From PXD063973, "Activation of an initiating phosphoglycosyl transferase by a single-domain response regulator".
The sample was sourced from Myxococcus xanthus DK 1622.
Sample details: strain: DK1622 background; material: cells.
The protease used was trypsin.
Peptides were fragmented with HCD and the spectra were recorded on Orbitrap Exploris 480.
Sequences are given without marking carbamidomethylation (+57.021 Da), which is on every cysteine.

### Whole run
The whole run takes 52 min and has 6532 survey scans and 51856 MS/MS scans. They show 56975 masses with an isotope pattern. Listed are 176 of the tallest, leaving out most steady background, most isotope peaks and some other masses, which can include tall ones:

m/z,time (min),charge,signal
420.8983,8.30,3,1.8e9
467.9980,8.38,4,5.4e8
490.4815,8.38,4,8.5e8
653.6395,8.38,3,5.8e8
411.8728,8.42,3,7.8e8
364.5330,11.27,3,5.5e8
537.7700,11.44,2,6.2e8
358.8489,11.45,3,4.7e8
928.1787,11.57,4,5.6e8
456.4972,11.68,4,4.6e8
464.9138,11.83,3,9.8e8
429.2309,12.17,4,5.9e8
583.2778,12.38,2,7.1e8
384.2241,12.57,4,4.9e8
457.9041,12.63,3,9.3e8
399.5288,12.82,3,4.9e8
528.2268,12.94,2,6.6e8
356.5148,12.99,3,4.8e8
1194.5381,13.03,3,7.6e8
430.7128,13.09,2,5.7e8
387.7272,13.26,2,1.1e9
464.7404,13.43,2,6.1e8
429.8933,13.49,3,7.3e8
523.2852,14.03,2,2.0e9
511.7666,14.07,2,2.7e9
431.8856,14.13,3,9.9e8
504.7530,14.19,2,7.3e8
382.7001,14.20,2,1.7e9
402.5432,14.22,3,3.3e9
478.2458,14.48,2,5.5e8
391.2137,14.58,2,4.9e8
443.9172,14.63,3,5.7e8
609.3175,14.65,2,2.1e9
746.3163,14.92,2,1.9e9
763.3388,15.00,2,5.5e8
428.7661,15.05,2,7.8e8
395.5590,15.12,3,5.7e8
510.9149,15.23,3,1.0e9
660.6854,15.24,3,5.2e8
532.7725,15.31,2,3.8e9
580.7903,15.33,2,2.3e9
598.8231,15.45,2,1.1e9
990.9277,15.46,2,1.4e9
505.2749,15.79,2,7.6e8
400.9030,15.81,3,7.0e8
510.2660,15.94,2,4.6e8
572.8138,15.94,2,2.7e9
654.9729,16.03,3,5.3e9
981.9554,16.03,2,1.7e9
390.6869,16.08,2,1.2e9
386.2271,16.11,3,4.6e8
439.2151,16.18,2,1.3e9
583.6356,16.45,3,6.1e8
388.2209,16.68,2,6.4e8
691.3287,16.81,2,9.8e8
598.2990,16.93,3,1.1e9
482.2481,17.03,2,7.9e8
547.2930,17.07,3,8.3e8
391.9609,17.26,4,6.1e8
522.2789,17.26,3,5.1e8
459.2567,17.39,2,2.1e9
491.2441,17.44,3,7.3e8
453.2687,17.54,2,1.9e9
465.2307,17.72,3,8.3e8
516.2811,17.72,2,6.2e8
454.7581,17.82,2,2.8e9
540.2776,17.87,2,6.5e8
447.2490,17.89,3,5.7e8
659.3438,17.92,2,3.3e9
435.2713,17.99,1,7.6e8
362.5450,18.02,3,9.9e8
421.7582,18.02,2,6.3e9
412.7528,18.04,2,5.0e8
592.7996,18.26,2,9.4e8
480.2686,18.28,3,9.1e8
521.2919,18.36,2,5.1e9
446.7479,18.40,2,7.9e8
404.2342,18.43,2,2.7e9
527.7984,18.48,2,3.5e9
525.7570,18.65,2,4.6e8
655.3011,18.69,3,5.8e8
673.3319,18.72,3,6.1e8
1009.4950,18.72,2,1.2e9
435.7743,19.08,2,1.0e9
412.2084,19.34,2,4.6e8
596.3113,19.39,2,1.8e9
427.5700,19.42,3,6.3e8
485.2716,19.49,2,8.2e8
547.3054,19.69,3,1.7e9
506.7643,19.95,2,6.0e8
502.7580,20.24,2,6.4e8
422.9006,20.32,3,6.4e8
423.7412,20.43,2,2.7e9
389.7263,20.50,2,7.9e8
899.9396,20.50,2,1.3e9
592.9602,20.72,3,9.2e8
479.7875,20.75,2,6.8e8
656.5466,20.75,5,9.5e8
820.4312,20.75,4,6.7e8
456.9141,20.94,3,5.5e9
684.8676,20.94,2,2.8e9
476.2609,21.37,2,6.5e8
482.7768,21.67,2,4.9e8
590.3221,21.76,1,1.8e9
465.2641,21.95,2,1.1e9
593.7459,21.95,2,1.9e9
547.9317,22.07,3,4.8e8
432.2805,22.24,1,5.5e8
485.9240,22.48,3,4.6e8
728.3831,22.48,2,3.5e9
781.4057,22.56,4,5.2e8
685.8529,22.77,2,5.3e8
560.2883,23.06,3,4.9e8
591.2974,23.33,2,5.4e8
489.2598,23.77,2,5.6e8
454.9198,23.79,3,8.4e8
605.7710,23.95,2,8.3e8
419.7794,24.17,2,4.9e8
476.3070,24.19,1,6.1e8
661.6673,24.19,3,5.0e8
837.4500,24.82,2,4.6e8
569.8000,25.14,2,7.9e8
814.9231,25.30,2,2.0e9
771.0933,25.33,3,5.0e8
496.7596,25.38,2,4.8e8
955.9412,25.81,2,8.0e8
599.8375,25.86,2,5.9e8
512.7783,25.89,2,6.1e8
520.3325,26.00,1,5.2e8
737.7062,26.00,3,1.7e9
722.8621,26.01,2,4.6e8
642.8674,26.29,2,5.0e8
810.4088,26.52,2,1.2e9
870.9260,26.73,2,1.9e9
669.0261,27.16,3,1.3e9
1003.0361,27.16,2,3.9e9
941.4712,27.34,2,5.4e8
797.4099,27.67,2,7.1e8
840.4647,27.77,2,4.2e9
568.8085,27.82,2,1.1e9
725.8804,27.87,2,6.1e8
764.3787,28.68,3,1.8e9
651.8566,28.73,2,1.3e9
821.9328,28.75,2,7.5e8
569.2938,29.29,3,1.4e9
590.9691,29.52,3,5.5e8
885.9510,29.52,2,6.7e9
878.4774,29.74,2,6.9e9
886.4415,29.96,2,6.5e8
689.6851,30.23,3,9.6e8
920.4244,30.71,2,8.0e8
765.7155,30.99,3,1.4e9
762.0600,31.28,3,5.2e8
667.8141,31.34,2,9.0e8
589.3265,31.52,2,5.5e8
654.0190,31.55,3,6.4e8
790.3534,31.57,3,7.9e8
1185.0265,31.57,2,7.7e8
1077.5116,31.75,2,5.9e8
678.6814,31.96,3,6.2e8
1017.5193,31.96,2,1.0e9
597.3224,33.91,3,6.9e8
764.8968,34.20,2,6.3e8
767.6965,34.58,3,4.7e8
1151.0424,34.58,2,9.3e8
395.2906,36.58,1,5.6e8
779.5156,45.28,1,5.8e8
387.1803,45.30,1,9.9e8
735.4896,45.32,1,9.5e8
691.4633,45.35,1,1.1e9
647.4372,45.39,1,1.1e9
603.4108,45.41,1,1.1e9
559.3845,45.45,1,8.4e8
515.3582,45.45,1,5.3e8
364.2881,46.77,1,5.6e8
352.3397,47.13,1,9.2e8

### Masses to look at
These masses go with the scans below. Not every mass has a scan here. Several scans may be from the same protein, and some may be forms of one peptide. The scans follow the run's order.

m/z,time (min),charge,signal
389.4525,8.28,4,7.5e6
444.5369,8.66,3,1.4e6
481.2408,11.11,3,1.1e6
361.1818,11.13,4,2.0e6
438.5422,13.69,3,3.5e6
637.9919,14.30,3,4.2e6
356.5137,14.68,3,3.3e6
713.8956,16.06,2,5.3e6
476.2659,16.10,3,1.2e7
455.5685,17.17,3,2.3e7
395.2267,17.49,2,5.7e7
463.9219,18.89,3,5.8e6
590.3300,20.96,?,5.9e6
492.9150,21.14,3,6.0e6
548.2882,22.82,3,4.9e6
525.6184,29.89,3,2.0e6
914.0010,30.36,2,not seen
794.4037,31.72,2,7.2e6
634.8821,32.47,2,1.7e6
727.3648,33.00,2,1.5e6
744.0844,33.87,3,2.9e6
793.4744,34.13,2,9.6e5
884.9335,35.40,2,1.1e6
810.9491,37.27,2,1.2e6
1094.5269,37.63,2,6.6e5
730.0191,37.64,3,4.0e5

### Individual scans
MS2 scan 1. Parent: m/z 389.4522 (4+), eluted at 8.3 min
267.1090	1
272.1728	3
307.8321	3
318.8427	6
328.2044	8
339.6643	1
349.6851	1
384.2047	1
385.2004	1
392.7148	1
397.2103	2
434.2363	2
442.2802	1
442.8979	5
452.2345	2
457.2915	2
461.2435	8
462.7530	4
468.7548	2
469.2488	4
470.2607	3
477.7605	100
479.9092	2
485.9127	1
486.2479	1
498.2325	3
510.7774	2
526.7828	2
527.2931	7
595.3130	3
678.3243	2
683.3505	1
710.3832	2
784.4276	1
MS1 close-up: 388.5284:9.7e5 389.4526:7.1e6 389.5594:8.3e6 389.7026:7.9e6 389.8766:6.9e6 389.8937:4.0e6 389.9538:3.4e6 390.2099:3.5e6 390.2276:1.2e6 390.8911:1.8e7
What each peak is: [(442.2802, "y4"), (328.2044, "y6 2+"), (434.2363, "y8 2+"), (462.7530, "y9 2+"), (526.7828, "y10 2+"), (595.3130, "y11 2+"), (397.2103, "y11 3+"), (442.8979, "y12 3+"), (485.9127, "y13 3+"), (385.2004, "precursor-NH3 4+"), (486.2479, "y13 3+ 13C")]
Call: VEHHQGPDGRPVAR
Confidence: 0.99
Also possible: -
Protein: Alpha-1,4 glucan phosphorylase (glgP, Q1D055)

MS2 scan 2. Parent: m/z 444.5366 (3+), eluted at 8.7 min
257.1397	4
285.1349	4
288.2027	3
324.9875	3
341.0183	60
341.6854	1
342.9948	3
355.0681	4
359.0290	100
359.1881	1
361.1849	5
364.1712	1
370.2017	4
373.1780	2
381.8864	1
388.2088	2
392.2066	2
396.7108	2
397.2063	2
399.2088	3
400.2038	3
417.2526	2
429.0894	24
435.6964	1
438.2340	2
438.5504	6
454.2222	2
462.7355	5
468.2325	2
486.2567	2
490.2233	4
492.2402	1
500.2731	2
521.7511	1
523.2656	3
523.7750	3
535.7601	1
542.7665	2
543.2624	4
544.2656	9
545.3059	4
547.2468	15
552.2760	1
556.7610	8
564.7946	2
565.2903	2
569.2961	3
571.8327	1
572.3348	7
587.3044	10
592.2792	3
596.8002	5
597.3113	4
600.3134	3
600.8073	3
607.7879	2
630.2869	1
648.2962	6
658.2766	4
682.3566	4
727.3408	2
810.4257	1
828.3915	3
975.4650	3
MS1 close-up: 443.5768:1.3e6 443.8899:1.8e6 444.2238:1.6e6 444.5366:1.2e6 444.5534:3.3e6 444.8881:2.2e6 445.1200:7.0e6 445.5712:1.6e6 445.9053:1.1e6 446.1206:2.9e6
What each peak is: [(288.2027, "y2"), (417.2526, "y3"), (545.3059, "y4"), (682.3566, "y5"), (341.6854, "y5 2+"), (810.4257, "y6"), (462.7355, "y7 2+"), (544.2656, "y8 2+"), (396.7108, "y6-H2O 2+"), (397.2063, "y6-NH3 2+"), (454.2222, "y7-NH3 2+"), (535.7601, "y8-NH3 2+")]
Call: DEYNQHQELR
Confidence: 0.90
Also possible: -
Protein: Alpha-1,4 glucan phosphorylase (glgP, Q1D055)
Probably mixed in: DLKETPTGEDAR [z=3] - y3 361.1849, b4 486.2567, y4 490.2233, y5 547.2468, b5 587.3044, y6 648.2962

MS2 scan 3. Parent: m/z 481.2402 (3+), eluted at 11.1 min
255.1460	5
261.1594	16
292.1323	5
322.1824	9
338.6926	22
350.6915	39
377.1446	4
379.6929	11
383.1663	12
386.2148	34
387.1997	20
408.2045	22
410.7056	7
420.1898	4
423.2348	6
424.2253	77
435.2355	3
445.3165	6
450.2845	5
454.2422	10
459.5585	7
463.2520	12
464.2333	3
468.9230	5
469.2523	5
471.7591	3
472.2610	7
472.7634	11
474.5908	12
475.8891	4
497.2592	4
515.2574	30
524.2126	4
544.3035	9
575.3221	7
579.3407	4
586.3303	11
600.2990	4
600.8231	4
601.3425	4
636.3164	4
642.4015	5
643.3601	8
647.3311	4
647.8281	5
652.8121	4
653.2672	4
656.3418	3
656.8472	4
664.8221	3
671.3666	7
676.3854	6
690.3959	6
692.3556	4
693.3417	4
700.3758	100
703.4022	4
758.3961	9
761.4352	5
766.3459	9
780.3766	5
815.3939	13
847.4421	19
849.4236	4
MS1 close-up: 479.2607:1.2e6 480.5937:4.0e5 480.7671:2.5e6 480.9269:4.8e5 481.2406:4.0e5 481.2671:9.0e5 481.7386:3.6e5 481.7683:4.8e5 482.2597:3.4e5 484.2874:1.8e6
What each peak is: [(450.2845, "y3"), (676.3854, "y5"), (338.6926, "y5 2+"), (600.2990, "y10 2+"), (664.8221, "y11 2+"), (766.3459, "b7"), (387.1997, "y6-H2O 2+")]
Call: LEAHAEDPEFRK
Confidence: 0.90
Also possible: -
Protein: Alpha-1,4 glucan phosphorylase (glgP, Q1D055)

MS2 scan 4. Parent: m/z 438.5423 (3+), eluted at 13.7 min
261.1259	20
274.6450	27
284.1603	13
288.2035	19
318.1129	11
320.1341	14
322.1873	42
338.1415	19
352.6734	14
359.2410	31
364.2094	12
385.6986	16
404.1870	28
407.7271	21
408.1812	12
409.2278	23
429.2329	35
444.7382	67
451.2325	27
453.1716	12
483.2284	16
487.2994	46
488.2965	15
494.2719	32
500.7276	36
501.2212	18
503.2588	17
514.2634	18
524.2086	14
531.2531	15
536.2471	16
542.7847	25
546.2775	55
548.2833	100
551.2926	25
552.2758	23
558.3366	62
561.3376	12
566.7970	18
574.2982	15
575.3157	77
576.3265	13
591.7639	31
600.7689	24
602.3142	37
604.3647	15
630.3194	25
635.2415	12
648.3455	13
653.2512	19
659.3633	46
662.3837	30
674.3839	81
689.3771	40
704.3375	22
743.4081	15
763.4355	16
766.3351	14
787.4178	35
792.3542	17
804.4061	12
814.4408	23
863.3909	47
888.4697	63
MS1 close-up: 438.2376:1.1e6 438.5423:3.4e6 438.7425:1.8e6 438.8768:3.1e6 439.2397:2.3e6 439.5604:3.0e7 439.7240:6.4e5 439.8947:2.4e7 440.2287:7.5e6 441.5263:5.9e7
Relative to scan 3, the neutral mass is about 128.09 Da lighter. Recurring here: that scan's b7. Shifted by that mass, divided by the ion's charge: that scan's y3 to 322.1873 (y2 here), y5 to 548.2833 (y4 here), y5 2+ to 274.6450 (y4 2+ here), y10 2+ to 536.2471 (y9 2+ here), y11 2+ to 600.7689 (y10 2+ here).
What each peak is: [(322.1873, "y2"), (548.2833, "y4"), (274.6450, "y4 2+"), (792.3542, "y6"), (500.7276, "y8 2+"), (536.2471, "y9 2+"), (600.7689, "y10 2+"), (451.2325, "b4"), (766.3351, "b7"), (863.3909, "b8"), (531.2531, "y4-NH3"), (591.7639, "y10-H2O 2+"), (453.1716, "HAED internal")]
Call: LEAHAEDPEFR
Confidence: 0.99
Also possible: -
Protein: Alpha-1,4 glucan phosphorylase (glgP, Q1D055)

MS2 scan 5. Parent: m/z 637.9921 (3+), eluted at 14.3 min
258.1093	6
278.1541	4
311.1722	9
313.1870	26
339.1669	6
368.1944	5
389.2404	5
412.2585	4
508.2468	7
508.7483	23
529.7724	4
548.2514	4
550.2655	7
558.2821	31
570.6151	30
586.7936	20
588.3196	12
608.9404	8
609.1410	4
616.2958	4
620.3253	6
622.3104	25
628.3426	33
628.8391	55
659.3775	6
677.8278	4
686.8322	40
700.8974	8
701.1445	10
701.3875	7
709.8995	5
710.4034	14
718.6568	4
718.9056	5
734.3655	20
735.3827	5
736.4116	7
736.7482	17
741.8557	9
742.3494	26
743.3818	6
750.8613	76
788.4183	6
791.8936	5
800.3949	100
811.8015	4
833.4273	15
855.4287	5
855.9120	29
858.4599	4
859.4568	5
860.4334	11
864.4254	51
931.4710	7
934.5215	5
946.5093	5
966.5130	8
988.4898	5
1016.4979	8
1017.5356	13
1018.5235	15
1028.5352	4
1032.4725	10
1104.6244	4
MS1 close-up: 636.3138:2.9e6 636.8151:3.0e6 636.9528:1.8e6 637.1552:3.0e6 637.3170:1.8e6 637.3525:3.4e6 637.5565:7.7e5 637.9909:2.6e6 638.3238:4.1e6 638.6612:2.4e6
What each peak is: [(588.3196, "y4"), (529.7724, "y8 2+"), (586.7936, "y9 2+"), (622.3104, "y10 2+"), (686.8322, "y11 2+"), (750.8613, "y12 2+"), (800.3949, "y13 2+"), (864.4254, "y14 2+"), (313.1870, "b3"), (412.2585, "b4"), (677.8278, "y11-H2O 2+"), (741.8557, "y12-H2O 2+"), (742.3494, "y12-NH3 2+"), (855.9120, "y14-NH3 2+"), (258.1093, "QE internal")]
Call: ALQVQEANQNLDQERR
Confidence: 0.99
Also possible: -
Protein: histidine kinase (MXAN_3879, Q1D5L4)

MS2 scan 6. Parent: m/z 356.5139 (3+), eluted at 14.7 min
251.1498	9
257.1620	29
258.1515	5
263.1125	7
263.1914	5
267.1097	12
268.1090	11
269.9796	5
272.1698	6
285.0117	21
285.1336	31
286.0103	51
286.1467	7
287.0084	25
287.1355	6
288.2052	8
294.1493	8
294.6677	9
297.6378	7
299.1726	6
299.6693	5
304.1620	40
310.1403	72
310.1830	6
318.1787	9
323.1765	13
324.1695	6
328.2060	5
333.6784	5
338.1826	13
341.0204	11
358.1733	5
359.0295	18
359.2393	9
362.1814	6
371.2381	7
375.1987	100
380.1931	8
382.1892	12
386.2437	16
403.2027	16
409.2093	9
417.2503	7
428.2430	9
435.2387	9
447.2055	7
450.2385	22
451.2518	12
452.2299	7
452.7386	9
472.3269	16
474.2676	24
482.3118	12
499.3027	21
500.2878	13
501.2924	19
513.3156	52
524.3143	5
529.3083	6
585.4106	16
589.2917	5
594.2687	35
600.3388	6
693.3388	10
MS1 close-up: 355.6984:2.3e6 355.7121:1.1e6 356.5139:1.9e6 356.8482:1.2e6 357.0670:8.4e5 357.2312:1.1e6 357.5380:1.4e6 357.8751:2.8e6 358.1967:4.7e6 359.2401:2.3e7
What each peak is: [(304.1620, "y2"), (375.1987, "y3"), (474.2676, "y4"), (589.2917, "y5"), (285.1336, "b2"), (382.1892, "b3"), (594.2687, "b5"), (297.6378, "b5 2+"), (693.3388, "b6"), (447.2055, "b8 2+"), (286.1467, "y2-H2O"), (287.1355, "y2-NH3"), (358.1733, "y3-NH3"), (310.1403, "PPD internal"), (409.2093, "PPDV internal")]
Call: FHPPDVAER
Confidence: 0.99
Also possible: -
Protein: FHA/GAF domain protein (MXAN_6571, Q1CY30)

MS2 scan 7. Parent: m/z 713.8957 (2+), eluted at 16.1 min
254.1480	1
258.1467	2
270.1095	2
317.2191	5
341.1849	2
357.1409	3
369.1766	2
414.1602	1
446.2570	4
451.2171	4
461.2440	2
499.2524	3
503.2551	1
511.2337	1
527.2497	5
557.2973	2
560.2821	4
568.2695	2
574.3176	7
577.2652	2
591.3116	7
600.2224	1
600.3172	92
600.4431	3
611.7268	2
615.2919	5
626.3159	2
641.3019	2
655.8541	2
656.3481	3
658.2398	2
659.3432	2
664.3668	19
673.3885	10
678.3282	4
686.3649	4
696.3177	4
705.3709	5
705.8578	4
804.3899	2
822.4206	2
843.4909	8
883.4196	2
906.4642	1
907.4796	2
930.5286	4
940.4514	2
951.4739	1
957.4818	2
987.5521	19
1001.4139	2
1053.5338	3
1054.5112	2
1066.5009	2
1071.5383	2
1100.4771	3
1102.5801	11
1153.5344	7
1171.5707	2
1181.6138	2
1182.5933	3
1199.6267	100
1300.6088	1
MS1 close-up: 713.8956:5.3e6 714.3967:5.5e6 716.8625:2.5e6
What each peak is: [(317.2191, "y3"), (446.2570, "y4"), (574.3176, "y5"), (673.3885, "y6"), (843.4909, "y8"), (930.5286, "y9"), (987.5521, "y10"), (1102.5801, "y11"), (1199.6267, "y12"), (600.3172, "y12 2+"), (664.3668, "y13 2+"), (557.2973, "y5-NH3"), (1181.6138, "y12-H2O"), (1182.5933, "y12-NH3"), (591.3116, "y12-H2O 2+"), (655.8541, "y13-NH3 2+"), (258.1467, "SGI internal"), (270.1095, "PDG internal"), (341.1849, "KPD internal"), (357.1409, "PDGS internal"), (414.1602, "PDGSG internal"), (527.2497, "PDGSGI internal")]
Call: VKPDGSGIVQEGLK
Confidence: 0.99
Also possible: -
Protein: Electron transfer flavoprotein subunit beta (etfB, Q1CZW6)

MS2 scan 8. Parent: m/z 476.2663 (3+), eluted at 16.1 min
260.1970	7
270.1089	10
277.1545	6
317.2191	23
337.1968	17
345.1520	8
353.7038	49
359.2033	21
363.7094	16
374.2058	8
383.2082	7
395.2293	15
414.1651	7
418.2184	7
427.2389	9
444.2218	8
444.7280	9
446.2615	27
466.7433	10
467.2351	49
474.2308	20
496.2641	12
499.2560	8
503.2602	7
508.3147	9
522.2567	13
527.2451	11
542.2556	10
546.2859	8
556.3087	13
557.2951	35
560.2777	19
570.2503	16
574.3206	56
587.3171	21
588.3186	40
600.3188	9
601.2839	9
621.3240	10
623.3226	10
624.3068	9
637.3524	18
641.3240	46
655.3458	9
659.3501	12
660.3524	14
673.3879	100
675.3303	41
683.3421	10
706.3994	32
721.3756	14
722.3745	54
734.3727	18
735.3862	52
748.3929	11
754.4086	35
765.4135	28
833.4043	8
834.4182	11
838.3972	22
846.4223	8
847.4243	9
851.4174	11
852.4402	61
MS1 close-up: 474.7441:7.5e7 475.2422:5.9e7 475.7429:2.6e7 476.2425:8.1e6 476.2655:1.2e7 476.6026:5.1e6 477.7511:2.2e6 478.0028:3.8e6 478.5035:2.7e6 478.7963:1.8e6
Same neutral mass as scan 7, in a different charge state and at about the same time. Shared peaks include scan 7's y3, y4, y5, y6 and y12 2+.
What each peak is: [(260.1970, "y2"), (317.2191, "y3"), (446.2615, "y4"), (574.3206, "y5"), (673.3879, "y6"), (337.1968, "y6 2+"), (600.3188, "y12 2+"), (641.3240, "b7"), (754.4086, "b8"), (427.2389, "b9 2+"), (556.3087, "y5-H2O"), (557.2951, "y5-NH3"), (623.3226, "b7-H2O"), (624.3068, "b7-NH3"), (270.1089, "PDG internal"), (414.1651, "PDGSG internal"), (527.2451, "PDGSGI internal")]
Call: VKPDGSGIVQEGLK
Confidence: 0.99
Also possible: -
Protein: Electron transfer flavoprotein subunit beta (etfB, Q1CZW6)

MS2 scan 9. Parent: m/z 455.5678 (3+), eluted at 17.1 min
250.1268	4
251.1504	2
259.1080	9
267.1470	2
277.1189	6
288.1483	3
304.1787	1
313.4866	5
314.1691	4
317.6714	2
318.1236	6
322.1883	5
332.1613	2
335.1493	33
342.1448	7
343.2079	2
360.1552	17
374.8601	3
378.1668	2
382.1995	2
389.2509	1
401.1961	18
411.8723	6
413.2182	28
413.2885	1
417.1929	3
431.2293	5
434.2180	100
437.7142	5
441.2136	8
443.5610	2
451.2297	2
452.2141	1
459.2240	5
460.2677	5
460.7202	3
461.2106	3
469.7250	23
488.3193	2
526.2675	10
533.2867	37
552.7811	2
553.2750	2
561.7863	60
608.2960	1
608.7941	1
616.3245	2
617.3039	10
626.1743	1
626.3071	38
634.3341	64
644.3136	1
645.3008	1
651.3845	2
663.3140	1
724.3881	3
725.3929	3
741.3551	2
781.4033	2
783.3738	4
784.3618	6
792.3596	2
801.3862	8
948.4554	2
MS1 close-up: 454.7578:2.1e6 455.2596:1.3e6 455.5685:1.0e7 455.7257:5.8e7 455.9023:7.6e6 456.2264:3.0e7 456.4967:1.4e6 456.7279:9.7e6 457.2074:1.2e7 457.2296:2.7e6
What each peak is: -
Call: unknown
Several fragments fit a peptide of similar m/z: EFTVVCR [z=2] - b2 277.1189, y2 335.1493, b3 378.1668, y3 434.2180, y4 533.2867, y5 634.3341, y6 781.4033

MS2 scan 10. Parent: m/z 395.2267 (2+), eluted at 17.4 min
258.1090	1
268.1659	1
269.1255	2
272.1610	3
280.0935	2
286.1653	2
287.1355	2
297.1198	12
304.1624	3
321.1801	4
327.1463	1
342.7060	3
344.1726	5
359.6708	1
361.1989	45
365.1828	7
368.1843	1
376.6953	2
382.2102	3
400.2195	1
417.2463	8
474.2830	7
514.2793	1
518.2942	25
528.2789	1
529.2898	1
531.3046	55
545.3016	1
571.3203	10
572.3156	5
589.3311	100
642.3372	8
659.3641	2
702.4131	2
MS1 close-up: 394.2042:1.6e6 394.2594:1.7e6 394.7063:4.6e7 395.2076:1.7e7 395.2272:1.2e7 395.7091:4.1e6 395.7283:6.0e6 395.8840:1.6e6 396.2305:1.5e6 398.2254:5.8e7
What each peak is: -
Call: none found

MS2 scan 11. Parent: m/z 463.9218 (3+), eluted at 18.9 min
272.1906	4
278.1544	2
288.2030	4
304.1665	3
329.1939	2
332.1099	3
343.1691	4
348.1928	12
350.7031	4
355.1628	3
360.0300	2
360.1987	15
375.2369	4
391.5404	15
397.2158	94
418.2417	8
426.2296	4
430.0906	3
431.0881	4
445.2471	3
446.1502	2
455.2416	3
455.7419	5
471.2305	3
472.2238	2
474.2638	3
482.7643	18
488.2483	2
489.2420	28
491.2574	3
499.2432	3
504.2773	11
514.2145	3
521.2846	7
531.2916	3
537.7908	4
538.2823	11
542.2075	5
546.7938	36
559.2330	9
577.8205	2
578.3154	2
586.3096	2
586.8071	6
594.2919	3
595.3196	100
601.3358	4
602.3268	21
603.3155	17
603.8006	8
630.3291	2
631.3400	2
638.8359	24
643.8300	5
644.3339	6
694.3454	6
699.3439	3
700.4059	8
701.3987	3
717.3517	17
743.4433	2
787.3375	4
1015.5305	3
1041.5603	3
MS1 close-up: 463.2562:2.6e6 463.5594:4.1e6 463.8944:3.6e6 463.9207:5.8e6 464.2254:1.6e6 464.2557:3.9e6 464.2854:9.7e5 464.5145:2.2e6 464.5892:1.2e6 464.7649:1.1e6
What each peak is: [(272.1906, "y4 2+"), (418.2417, "y6 2+"), (482.7643, "y7 2+"), (546.7938, "y8 2+"), (595.3196, "y9 2+"), (397.2158, "y9 3+"), (638.8359, "y10 2+"), (426.2296, "y10 3+"), (537.7908, "y8-H2O 2+"), (538.2823, "y8-NH3 2+"), (586.3096, "y9-H2O 2+"), (586.8071, "y9-NH3 2+"), (630.3291, "y10-NH3 2+"), (355.1628, "PQE internal")]
Call: LSPQEYEVLRR
Confidence: 0.99
Also possible: -
Protein: Peptide methionine sulfoxide reductase MsrB (msrB, Q1D9V3)
Probably mixed in: ISEDNLDIENAR [z=3] - y3 360.1987, y4 489.2420, b5 559.2330, y5 602.3268, y6 717.3517

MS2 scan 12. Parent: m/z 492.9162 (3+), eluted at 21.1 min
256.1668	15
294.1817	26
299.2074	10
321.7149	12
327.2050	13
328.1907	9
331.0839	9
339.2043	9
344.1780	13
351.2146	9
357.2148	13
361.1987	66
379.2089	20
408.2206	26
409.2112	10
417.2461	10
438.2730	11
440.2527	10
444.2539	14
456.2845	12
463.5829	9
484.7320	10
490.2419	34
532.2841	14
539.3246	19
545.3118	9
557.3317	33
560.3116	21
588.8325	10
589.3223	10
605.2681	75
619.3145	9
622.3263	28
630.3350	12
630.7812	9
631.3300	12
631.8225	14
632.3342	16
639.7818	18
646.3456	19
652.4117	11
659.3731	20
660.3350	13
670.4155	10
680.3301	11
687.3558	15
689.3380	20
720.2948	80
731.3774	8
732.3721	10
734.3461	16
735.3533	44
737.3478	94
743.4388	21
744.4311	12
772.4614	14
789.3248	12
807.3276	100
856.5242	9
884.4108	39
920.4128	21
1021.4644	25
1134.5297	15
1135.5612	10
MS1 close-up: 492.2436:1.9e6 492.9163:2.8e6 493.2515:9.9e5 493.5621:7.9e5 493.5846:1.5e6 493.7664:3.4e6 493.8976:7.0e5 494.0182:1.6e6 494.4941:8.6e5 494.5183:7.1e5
What each peak is: [(361.1987, "y2"), (490.2419, "y3"), (605.2681, "y4"), (720.2948, "y5"), (807.3276, "y6"), (920.4128, "y7"), (1021.4644, "y8"), (631.8225, "y10 2+"), (689.3380, "y11 2+"), (456.2845, "b4"), (557.3317, "b5"), (670.4155, "b6"), (789.3248, "y6-H2O"), (680.3301, "y11-H2O 2+"), (438.2730, "b4-H2O"), (539.3246, "b5-H2O"), (652.4117, "b6-H2O"), (357.2148, "DKL internal")]
Call: VDKLTLSDDEWR
Confidence: 0.99
Also possible: -
Protein: Peptide methionine sulfoxide reductase MsrB (msrB, Q1D9V3)

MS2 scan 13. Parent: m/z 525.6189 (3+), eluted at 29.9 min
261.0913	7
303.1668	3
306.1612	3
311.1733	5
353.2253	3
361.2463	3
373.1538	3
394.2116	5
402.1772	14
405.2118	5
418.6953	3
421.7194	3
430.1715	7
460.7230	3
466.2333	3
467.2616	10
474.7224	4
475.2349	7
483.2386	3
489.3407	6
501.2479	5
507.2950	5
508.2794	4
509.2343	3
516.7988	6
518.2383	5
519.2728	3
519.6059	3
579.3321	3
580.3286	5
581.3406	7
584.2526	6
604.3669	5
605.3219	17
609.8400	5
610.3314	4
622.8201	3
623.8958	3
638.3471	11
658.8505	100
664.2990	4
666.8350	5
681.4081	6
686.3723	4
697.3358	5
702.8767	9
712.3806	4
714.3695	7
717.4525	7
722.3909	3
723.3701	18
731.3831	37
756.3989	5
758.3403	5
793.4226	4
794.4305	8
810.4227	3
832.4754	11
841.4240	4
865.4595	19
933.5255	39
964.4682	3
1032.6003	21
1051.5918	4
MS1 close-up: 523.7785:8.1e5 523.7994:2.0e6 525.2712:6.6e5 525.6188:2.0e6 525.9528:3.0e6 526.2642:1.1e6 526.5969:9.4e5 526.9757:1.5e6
What each peak is: [(361.2463, "y3"), (489.3407, "y4"), (604.3669, "y5"), (717.4525, "y6"), (832.4754, "y7"), (933.5255, "y8"), (467.2616, "y8 2+"), (1032.6003, "y9"), (516.7988, "y9 2+"), (609.8400, "y10 2+"), (638.3471, "y11 2+"), (702.8767, "y12 2+"), (731.3831, "y13 2+"), (508.2794, "y9-NH3 2+"), (722.3909, "y13-H2O 2+"), (519.6059, "precursor-H2O 3+"), (373.1538, "EGW internal"), (430.1715, "GEGW internal")]
Call: IGEGWVTDLDKLTK
Confidence: 0.99
Also possible: -
Protein: Alpha-1,4 glucan phosphorylase (glgP, Q1D055)

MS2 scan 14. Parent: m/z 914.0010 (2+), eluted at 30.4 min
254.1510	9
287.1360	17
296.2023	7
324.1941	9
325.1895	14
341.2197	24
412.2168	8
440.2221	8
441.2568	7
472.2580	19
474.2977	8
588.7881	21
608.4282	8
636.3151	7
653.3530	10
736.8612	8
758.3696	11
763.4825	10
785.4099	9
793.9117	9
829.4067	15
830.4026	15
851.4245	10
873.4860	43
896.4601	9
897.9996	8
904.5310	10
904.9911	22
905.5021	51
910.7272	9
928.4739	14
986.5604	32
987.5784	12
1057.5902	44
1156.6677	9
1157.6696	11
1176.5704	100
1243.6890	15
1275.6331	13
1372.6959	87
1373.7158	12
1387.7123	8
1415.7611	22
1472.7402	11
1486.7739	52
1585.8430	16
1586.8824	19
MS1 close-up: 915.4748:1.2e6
What each peak is: [(474.2977, "y4"), (873.4860, "y8"), (986.5604, "y9"), (1057.5902, "y10"), (1156.6677, "y11"), (1243.6890, "y12"), (1415.7611, "y14"), (1486.7739, "y15"), (1585.8430, "y16"), (341.2197, "b3"), (324.1941, "b3-NH3"), (904.9911, "precursor-H2O 2+"), (905.5021, "precursor-NH3 2+"), (1157.6696, "y11 13C")]
Call: QLVAGDSVALGENVLSVR
Confidence: 0.99
Also possible: -
Protein: FHA/GAF domain protein (MXAN_6571, Q1CY30)

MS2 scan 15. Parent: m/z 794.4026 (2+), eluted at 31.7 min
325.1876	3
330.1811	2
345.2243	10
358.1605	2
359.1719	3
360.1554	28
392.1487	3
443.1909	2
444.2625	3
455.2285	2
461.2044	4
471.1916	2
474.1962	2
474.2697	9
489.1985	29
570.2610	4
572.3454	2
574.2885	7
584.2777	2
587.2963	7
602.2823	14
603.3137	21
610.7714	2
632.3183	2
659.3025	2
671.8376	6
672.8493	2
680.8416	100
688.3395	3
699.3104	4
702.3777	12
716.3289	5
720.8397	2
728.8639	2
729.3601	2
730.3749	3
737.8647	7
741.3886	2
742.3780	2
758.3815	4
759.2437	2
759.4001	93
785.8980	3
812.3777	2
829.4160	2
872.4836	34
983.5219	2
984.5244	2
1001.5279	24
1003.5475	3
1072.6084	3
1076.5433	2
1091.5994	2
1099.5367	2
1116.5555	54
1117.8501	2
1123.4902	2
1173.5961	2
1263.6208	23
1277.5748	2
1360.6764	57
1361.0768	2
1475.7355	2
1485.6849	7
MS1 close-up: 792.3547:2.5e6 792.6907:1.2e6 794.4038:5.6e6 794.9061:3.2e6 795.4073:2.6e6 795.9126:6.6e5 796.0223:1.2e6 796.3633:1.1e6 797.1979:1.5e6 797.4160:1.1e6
What each peak is: [(345.2243, "y3"), (474.2697, "y4"), (603.3137, "y5"), (702.3777, "y6"), (759.4001, "y7"), (872.4836, "y8"), (1001.5279, "y9"), (1116.5555, "y10"), (1263.6208, "y11"), (632.3183, "y11 2+"), (1360.6764, "y12"), (680.8416, "y12 2+"), (737.8647, "y13 2+"), (325.1876, "b3"), (716.3289, "b6"), (829.4160, "b7"), (741.3886, "y7-H2O"), (742.3780, "y7-NH3"), (983.5219, "y9-H2O"), (1099.5367, "y10-NH3"), (671.8376, "y12-H2O 2+"), (728.8639, "y13-H2O 2+"), (729.3601, "y13-NH3 2+"), (455.2285, "b4-NH3"), (570.2610, "b5-NH3"), (812.3777, "b7-NH3"), (785.8980, "precursor-NH3 2+"), (358.1605, "DEI internal"), (359.1719, "NPF internal"), (360.1554, "PFD internal"), (392.1487, "FDE internal"), (474.1962, "NPFD internal"), (489.1985, "PFDE internal"), (602.2823, "PFDEI internal"), (659.3025, "PFDEIG internal"), (984.5244, "y9-H2O 13C")]
Call: INPFDEIGVEEGLR
Confidence: 0.99
Also possible: -
Protein: Electron transfer flavoprotein subunit beta (etfB, Q1CZW6)

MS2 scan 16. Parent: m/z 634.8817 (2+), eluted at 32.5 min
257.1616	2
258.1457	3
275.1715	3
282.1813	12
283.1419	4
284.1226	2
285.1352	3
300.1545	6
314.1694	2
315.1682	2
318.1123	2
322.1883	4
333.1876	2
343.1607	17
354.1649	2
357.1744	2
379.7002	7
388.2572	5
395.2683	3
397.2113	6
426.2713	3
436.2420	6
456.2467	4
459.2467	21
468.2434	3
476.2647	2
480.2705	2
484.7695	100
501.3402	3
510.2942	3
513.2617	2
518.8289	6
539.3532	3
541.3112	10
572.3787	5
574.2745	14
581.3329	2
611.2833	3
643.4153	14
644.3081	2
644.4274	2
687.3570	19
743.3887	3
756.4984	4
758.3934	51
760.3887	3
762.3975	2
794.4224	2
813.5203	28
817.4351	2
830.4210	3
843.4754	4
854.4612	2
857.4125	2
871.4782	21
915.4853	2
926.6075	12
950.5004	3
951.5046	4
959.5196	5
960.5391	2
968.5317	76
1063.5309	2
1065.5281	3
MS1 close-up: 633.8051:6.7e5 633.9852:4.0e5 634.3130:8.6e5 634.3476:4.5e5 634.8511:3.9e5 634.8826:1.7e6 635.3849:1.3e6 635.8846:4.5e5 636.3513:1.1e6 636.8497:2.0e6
What each peak is: [(275.1715, "y2"), (388.2572, "y3"), (501.3402, "y4"), (572.3787, "y5"), (643.4153, "y6"), (756.4984, "y7"), (813.5203, "y8"), (926.6075, "y9"), (343.1607, "b3"), (456.2467, "b4"), (513.2617, "b5"), (257.1616, "y2-H2O"), (258.1457, "y2-NH3"), (315.1682, "a3")]
Call: VDQLGIAALLQK
Confidence: 0.99
Also possible: -
Protein: Electron transfer flavoprotein subunit beta (etfB, Q1CZW6)

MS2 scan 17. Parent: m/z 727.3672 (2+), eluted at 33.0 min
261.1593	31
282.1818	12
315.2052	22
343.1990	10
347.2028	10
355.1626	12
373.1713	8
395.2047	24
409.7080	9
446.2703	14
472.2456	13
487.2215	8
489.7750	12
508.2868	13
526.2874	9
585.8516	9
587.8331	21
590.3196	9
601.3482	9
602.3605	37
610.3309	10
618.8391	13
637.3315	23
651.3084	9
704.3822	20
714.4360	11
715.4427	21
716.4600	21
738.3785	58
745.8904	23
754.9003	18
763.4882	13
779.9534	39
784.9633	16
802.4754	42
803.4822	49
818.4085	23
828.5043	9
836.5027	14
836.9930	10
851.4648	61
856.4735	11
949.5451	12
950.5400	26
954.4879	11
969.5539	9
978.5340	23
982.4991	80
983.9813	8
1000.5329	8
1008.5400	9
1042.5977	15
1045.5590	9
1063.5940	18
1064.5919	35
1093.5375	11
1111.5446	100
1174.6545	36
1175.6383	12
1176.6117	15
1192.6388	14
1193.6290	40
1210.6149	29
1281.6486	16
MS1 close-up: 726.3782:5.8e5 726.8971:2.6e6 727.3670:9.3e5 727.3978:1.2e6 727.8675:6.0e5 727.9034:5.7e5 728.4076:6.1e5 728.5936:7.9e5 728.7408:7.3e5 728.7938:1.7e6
What each peak is: [(395.2047, "y3"), (508.2868, "y4"), (637.3315, "y5"), (738.3785, "y6"), (851.4648, "y7"), (982.4991, "y8"), (1111.5446, "y9"), (1210.6149, "y10"), (1281.6486, "y11"), (343.1990, "b4"), (472.2456, "b5"), (1093.5375, "y9-H2O"), (315.2052, "a4")]
Call: ATAVEMLTELGYR
Confidence: 0.90
Also possible: -
Protein: histidine kinase (MXAN_3879, Q1D5L4)
Probably mixed in: LFENFSLGVVTAR [z=2] - b2 261.1593, y3 347.2028, y4 446.2703, y6 602.3605, y7 715.4427, y8 802.4754, y9 949.5451, y10 1063.5940, y11 1192.6388

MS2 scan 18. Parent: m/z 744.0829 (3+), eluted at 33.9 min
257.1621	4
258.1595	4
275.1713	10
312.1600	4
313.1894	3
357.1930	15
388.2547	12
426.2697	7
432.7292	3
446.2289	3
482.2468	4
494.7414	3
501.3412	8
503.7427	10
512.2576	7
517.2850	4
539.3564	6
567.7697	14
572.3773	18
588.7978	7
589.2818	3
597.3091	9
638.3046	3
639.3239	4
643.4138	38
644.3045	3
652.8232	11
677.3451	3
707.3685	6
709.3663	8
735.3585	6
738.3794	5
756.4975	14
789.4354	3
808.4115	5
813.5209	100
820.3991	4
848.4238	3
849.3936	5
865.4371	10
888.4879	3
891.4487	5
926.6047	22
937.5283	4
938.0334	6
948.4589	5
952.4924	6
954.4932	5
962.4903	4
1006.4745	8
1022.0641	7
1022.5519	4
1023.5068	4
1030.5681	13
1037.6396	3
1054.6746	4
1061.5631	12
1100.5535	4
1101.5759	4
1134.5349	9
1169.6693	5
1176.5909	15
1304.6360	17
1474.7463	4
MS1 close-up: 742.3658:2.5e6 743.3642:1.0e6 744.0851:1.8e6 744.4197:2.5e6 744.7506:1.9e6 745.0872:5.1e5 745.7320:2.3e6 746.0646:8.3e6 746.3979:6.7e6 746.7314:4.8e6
Compared with scan 16, the neutral mass is about 961.48 Da heavier. Recurring here: scan 16's y2, y3, y4, y5, y6, y7, y8 and y9. Moved by the same mass: that scan's b3 to 1304.6360 (b12 here), b5 to 1474.7463 (b14 here).
What each peak is: [(275.1713, "y2"), (388.2547, "y3"), (501.3412, "y4"), (572.3773, "y5"), (643.4138, "y6"), (756.4975, "y7"), (813.5209, "y8"), (926.6047, "y9"), (1054.6746, "y10"), (937.5283, "y18 2+"), (1030.5681, "y19 2+"), (357.1930, "b3"), (707.3685, "b6"), (808.4115, "b7"), (865.4371, "b8"), (962.4903, "b9"), (1061.5631, "b10"), (1176.5909, "b11"), (588.7978, "b11 2+"), (1304.6360, "b12"), (652.8232, "b12 2+"), (709.3663, "b13 2+"), (1474.7463, "b14"), (257.1621, "y2-H2O"), (1037.6396, "y10-NH3"), (1022.0641, "y19-NH3 2+"), (644.3045, "b12-NH3 2+"), (313.1894, "GIAA internal"), (426.2697, "ALLQ internal"), (938.0334, "y18 2+ 13C")]
Call: AVWVNHTGPVDQLGIAALLQK
Confidence: 0.99
Also possible: -
Protein: Electron transfer flavoprotein subunit beta (etfB, Q1CZW6)

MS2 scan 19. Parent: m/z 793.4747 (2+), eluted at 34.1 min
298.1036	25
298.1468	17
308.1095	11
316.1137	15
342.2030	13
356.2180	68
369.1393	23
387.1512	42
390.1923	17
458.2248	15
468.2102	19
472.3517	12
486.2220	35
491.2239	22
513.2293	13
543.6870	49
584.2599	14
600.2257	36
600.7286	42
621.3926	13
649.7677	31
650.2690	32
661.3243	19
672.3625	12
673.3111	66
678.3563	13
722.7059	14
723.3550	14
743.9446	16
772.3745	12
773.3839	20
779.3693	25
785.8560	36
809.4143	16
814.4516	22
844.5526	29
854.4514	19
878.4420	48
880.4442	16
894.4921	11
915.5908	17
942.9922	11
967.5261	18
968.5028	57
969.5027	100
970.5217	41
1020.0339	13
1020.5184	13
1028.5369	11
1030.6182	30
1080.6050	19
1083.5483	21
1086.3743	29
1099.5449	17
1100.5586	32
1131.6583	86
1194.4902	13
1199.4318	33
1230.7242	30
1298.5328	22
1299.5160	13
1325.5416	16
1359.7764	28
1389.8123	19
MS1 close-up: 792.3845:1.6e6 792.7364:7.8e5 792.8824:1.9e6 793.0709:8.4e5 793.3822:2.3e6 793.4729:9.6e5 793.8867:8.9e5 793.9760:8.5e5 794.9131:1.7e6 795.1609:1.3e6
What each peak is: [(472.3517, "y4"), (844.5526, "y8"), (915.5908, "y9"), (1030.6182, "y10"), (1131.6583, "y11"), (1230.7242, "y12"), (1359.7764, "y13"), (356.2180, "b3")]
Call: LLEVTDATTAVVLLK
Confidence: 0.99
Also possible: -
Protein: FHA/GAF domain protein (MXAN_6571, Q1CY30)

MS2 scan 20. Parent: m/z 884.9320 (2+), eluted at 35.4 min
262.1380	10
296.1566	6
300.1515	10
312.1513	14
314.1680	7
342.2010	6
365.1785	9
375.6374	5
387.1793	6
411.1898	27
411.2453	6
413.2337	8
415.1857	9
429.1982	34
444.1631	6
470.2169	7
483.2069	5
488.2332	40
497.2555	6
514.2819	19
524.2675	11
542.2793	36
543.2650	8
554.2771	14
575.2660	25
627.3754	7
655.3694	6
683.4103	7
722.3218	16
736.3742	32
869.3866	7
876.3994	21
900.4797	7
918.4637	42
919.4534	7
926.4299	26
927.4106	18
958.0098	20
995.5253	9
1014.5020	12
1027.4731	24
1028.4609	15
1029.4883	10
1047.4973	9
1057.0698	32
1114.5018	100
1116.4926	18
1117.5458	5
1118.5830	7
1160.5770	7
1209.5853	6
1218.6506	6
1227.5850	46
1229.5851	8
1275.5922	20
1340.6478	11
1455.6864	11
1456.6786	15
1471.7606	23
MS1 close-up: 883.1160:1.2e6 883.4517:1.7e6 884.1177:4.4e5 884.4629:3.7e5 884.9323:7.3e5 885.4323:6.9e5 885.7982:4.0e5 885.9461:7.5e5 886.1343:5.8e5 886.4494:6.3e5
What each peak is: [(262.1380, "y2"), (488.2332, "y4"), (575.2660, "y5"), (722.3218, "y6"), (869.3866, "y7"), (926.4299, "y8"), (1027.4731, "y9"), (1114.5018, "y10"), (1227.5850, "y11"), (1340.6478, "y12"), (1455.6864, "y13"), (314.1680, "b3"), (429.1982, "b4"), (542.2793, "b5"), (655.3694, "b6"), (900.4797, "b9"), (470.2169, "y4-H2O"), (1209.5853, "y11-H2O"), (296.1566, "b3-H2O"), (411.1898, "b4-H2O"), (524.2675, "b5-H2O"), (514.2819, "a5"), (300.1515, "ALD internal"), (342.2010, "LDL internal"), (1456.6786, "y13 13C")]
Call: EALDLISTGFFSPEDK
Confidence: 0.99
Also possible: -
Protein: Alpha-1,4 glucan phosphorylase (glgP, Q1D055)

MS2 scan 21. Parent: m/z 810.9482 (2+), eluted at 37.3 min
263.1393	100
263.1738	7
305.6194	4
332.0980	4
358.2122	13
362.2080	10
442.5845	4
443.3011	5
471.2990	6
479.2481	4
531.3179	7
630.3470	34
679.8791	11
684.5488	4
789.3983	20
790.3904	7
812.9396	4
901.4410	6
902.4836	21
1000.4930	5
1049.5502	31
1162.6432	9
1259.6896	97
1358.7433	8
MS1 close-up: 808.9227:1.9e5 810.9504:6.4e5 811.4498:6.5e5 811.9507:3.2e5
What each peak is: -
Call: unidentified

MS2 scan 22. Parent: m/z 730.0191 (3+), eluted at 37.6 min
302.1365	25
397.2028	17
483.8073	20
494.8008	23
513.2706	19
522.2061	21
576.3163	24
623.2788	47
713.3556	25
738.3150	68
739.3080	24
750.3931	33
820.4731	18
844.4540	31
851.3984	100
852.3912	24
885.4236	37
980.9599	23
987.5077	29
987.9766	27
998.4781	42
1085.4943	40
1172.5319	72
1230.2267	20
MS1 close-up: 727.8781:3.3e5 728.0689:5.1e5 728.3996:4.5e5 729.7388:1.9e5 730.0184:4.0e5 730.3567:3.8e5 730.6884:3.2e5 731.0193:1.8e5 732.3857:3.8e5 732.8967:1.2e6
What each peak is: [(623.2788, "y5"), (738.3150, "y6"), (851.3984, "y7"), (998.4781, "y8"), (1085.4943, "y9"), (1172.5319, "y10"), (302.1365, "b3"), (713.3556, "b8-H2O"), (885.4236, "b10-H2O")]
Call: TAEALSSAATLSSFLDTTMDR
Confidence: 0.90
Also possible: -
Protein: FHA/GAF domain protein (MXAN_6571, Q1CY30)

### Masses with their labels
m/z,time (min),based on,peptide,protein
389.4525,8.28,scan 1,VEHHQGPDGRPVAR,glgP
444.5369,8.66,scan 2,DEYNQHQELR,glgP
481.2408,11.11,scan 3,LEAHAEDPEFRK,glgP
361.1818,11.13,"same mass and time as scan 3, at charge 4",LEAHAEDPEFRK,glgP
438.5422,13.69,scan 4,LEAHAEDPEFR,glgP
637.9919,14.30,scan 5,ALQVQEANQNLDQERR,histidine kinase (Q1D5L4)
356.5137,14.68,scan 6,FHPPDVAER,FHA/GAF domain protein (Q1CY30)
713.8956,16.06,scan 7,VKPDGSGIVQEGLK,etfB
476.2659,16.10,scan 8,VKPDGSGIVQEGLK,etfB
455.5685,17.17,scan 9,not assigned,-
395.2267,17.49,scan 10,not assigned,-
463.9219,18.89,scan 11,LSPQEYEVLRR,msrB
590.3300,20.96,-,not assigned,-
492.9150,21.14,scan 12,VDKLTLSDDEWR,msrB
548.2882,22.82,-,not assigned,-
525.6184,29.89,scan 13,IGEGWVTDLDKLTK,glgP
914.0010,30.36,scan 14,QLVAGDSVALGENVLSVR,FHA/GAF domain protein (Q1CY30)
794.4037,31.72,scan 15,INPFDEIGVEEGLR,etfB
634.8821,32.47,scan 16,VDQLGIAALLQK,etfB
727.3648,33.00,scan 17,ATAVEMLTELGYR,histidine kinase (Q1D5L4)
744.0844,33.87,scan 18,AVWVNHTGPVDQLGIAALLQK,etfB
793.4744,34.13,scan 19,LLEVTDATTAVVLLK,FHA/GAF domain protein (Q1CY30)
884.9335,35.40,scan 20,EALDLISTGFFSPEDK,glgP
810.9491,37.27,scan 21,not assigned,-
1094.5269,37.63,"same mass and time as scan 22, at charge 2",TAEALSSAATLSSFLDTTMDR,FHA/GAF domain protein (Q1CY30)
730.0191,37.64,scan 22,TAEALSSAATLSSFLDTTMDR,FHA/GAF domain protein (Q1CY30)

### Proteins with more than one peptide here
- Scans 1, 2, 3, 4, 13 and 20: 6 peptides of Alpha-1,4 glucan phosphorylase (glgP, Q1D055). These scans cover residues 210-223, 508-533 and 730-755 of its 834 residues.
- Scans 5 and 17: 2 peptides of histidine kinase (MXAN_3879, Q1D5L4). These scans cover residues 167-182 and 610-622 of its 862 residues.
- Scans 6, 14, 19 and 22: 4 peptides of FHA/GAF domain protein (MXAN_6571, Q1CY30). These scans cover residues 77-94, 178-213 and 344-352 of its 561 residues.
- Scans 7, 8, 15, 16 and 18: 4 peptides of Electron transfer flavoprotein subunit beta (etfB, Q1CZW6). These scans cover residues 19-32, 35-48 and 82-102 of its 265 residues.
- Scans 11 and 12: 2 peptides of Peptide methionine sulfoxide reductase MsrB (msrB, Q1D9V3). These scans cover residues 2-13 and 16-26 of its 140 residues.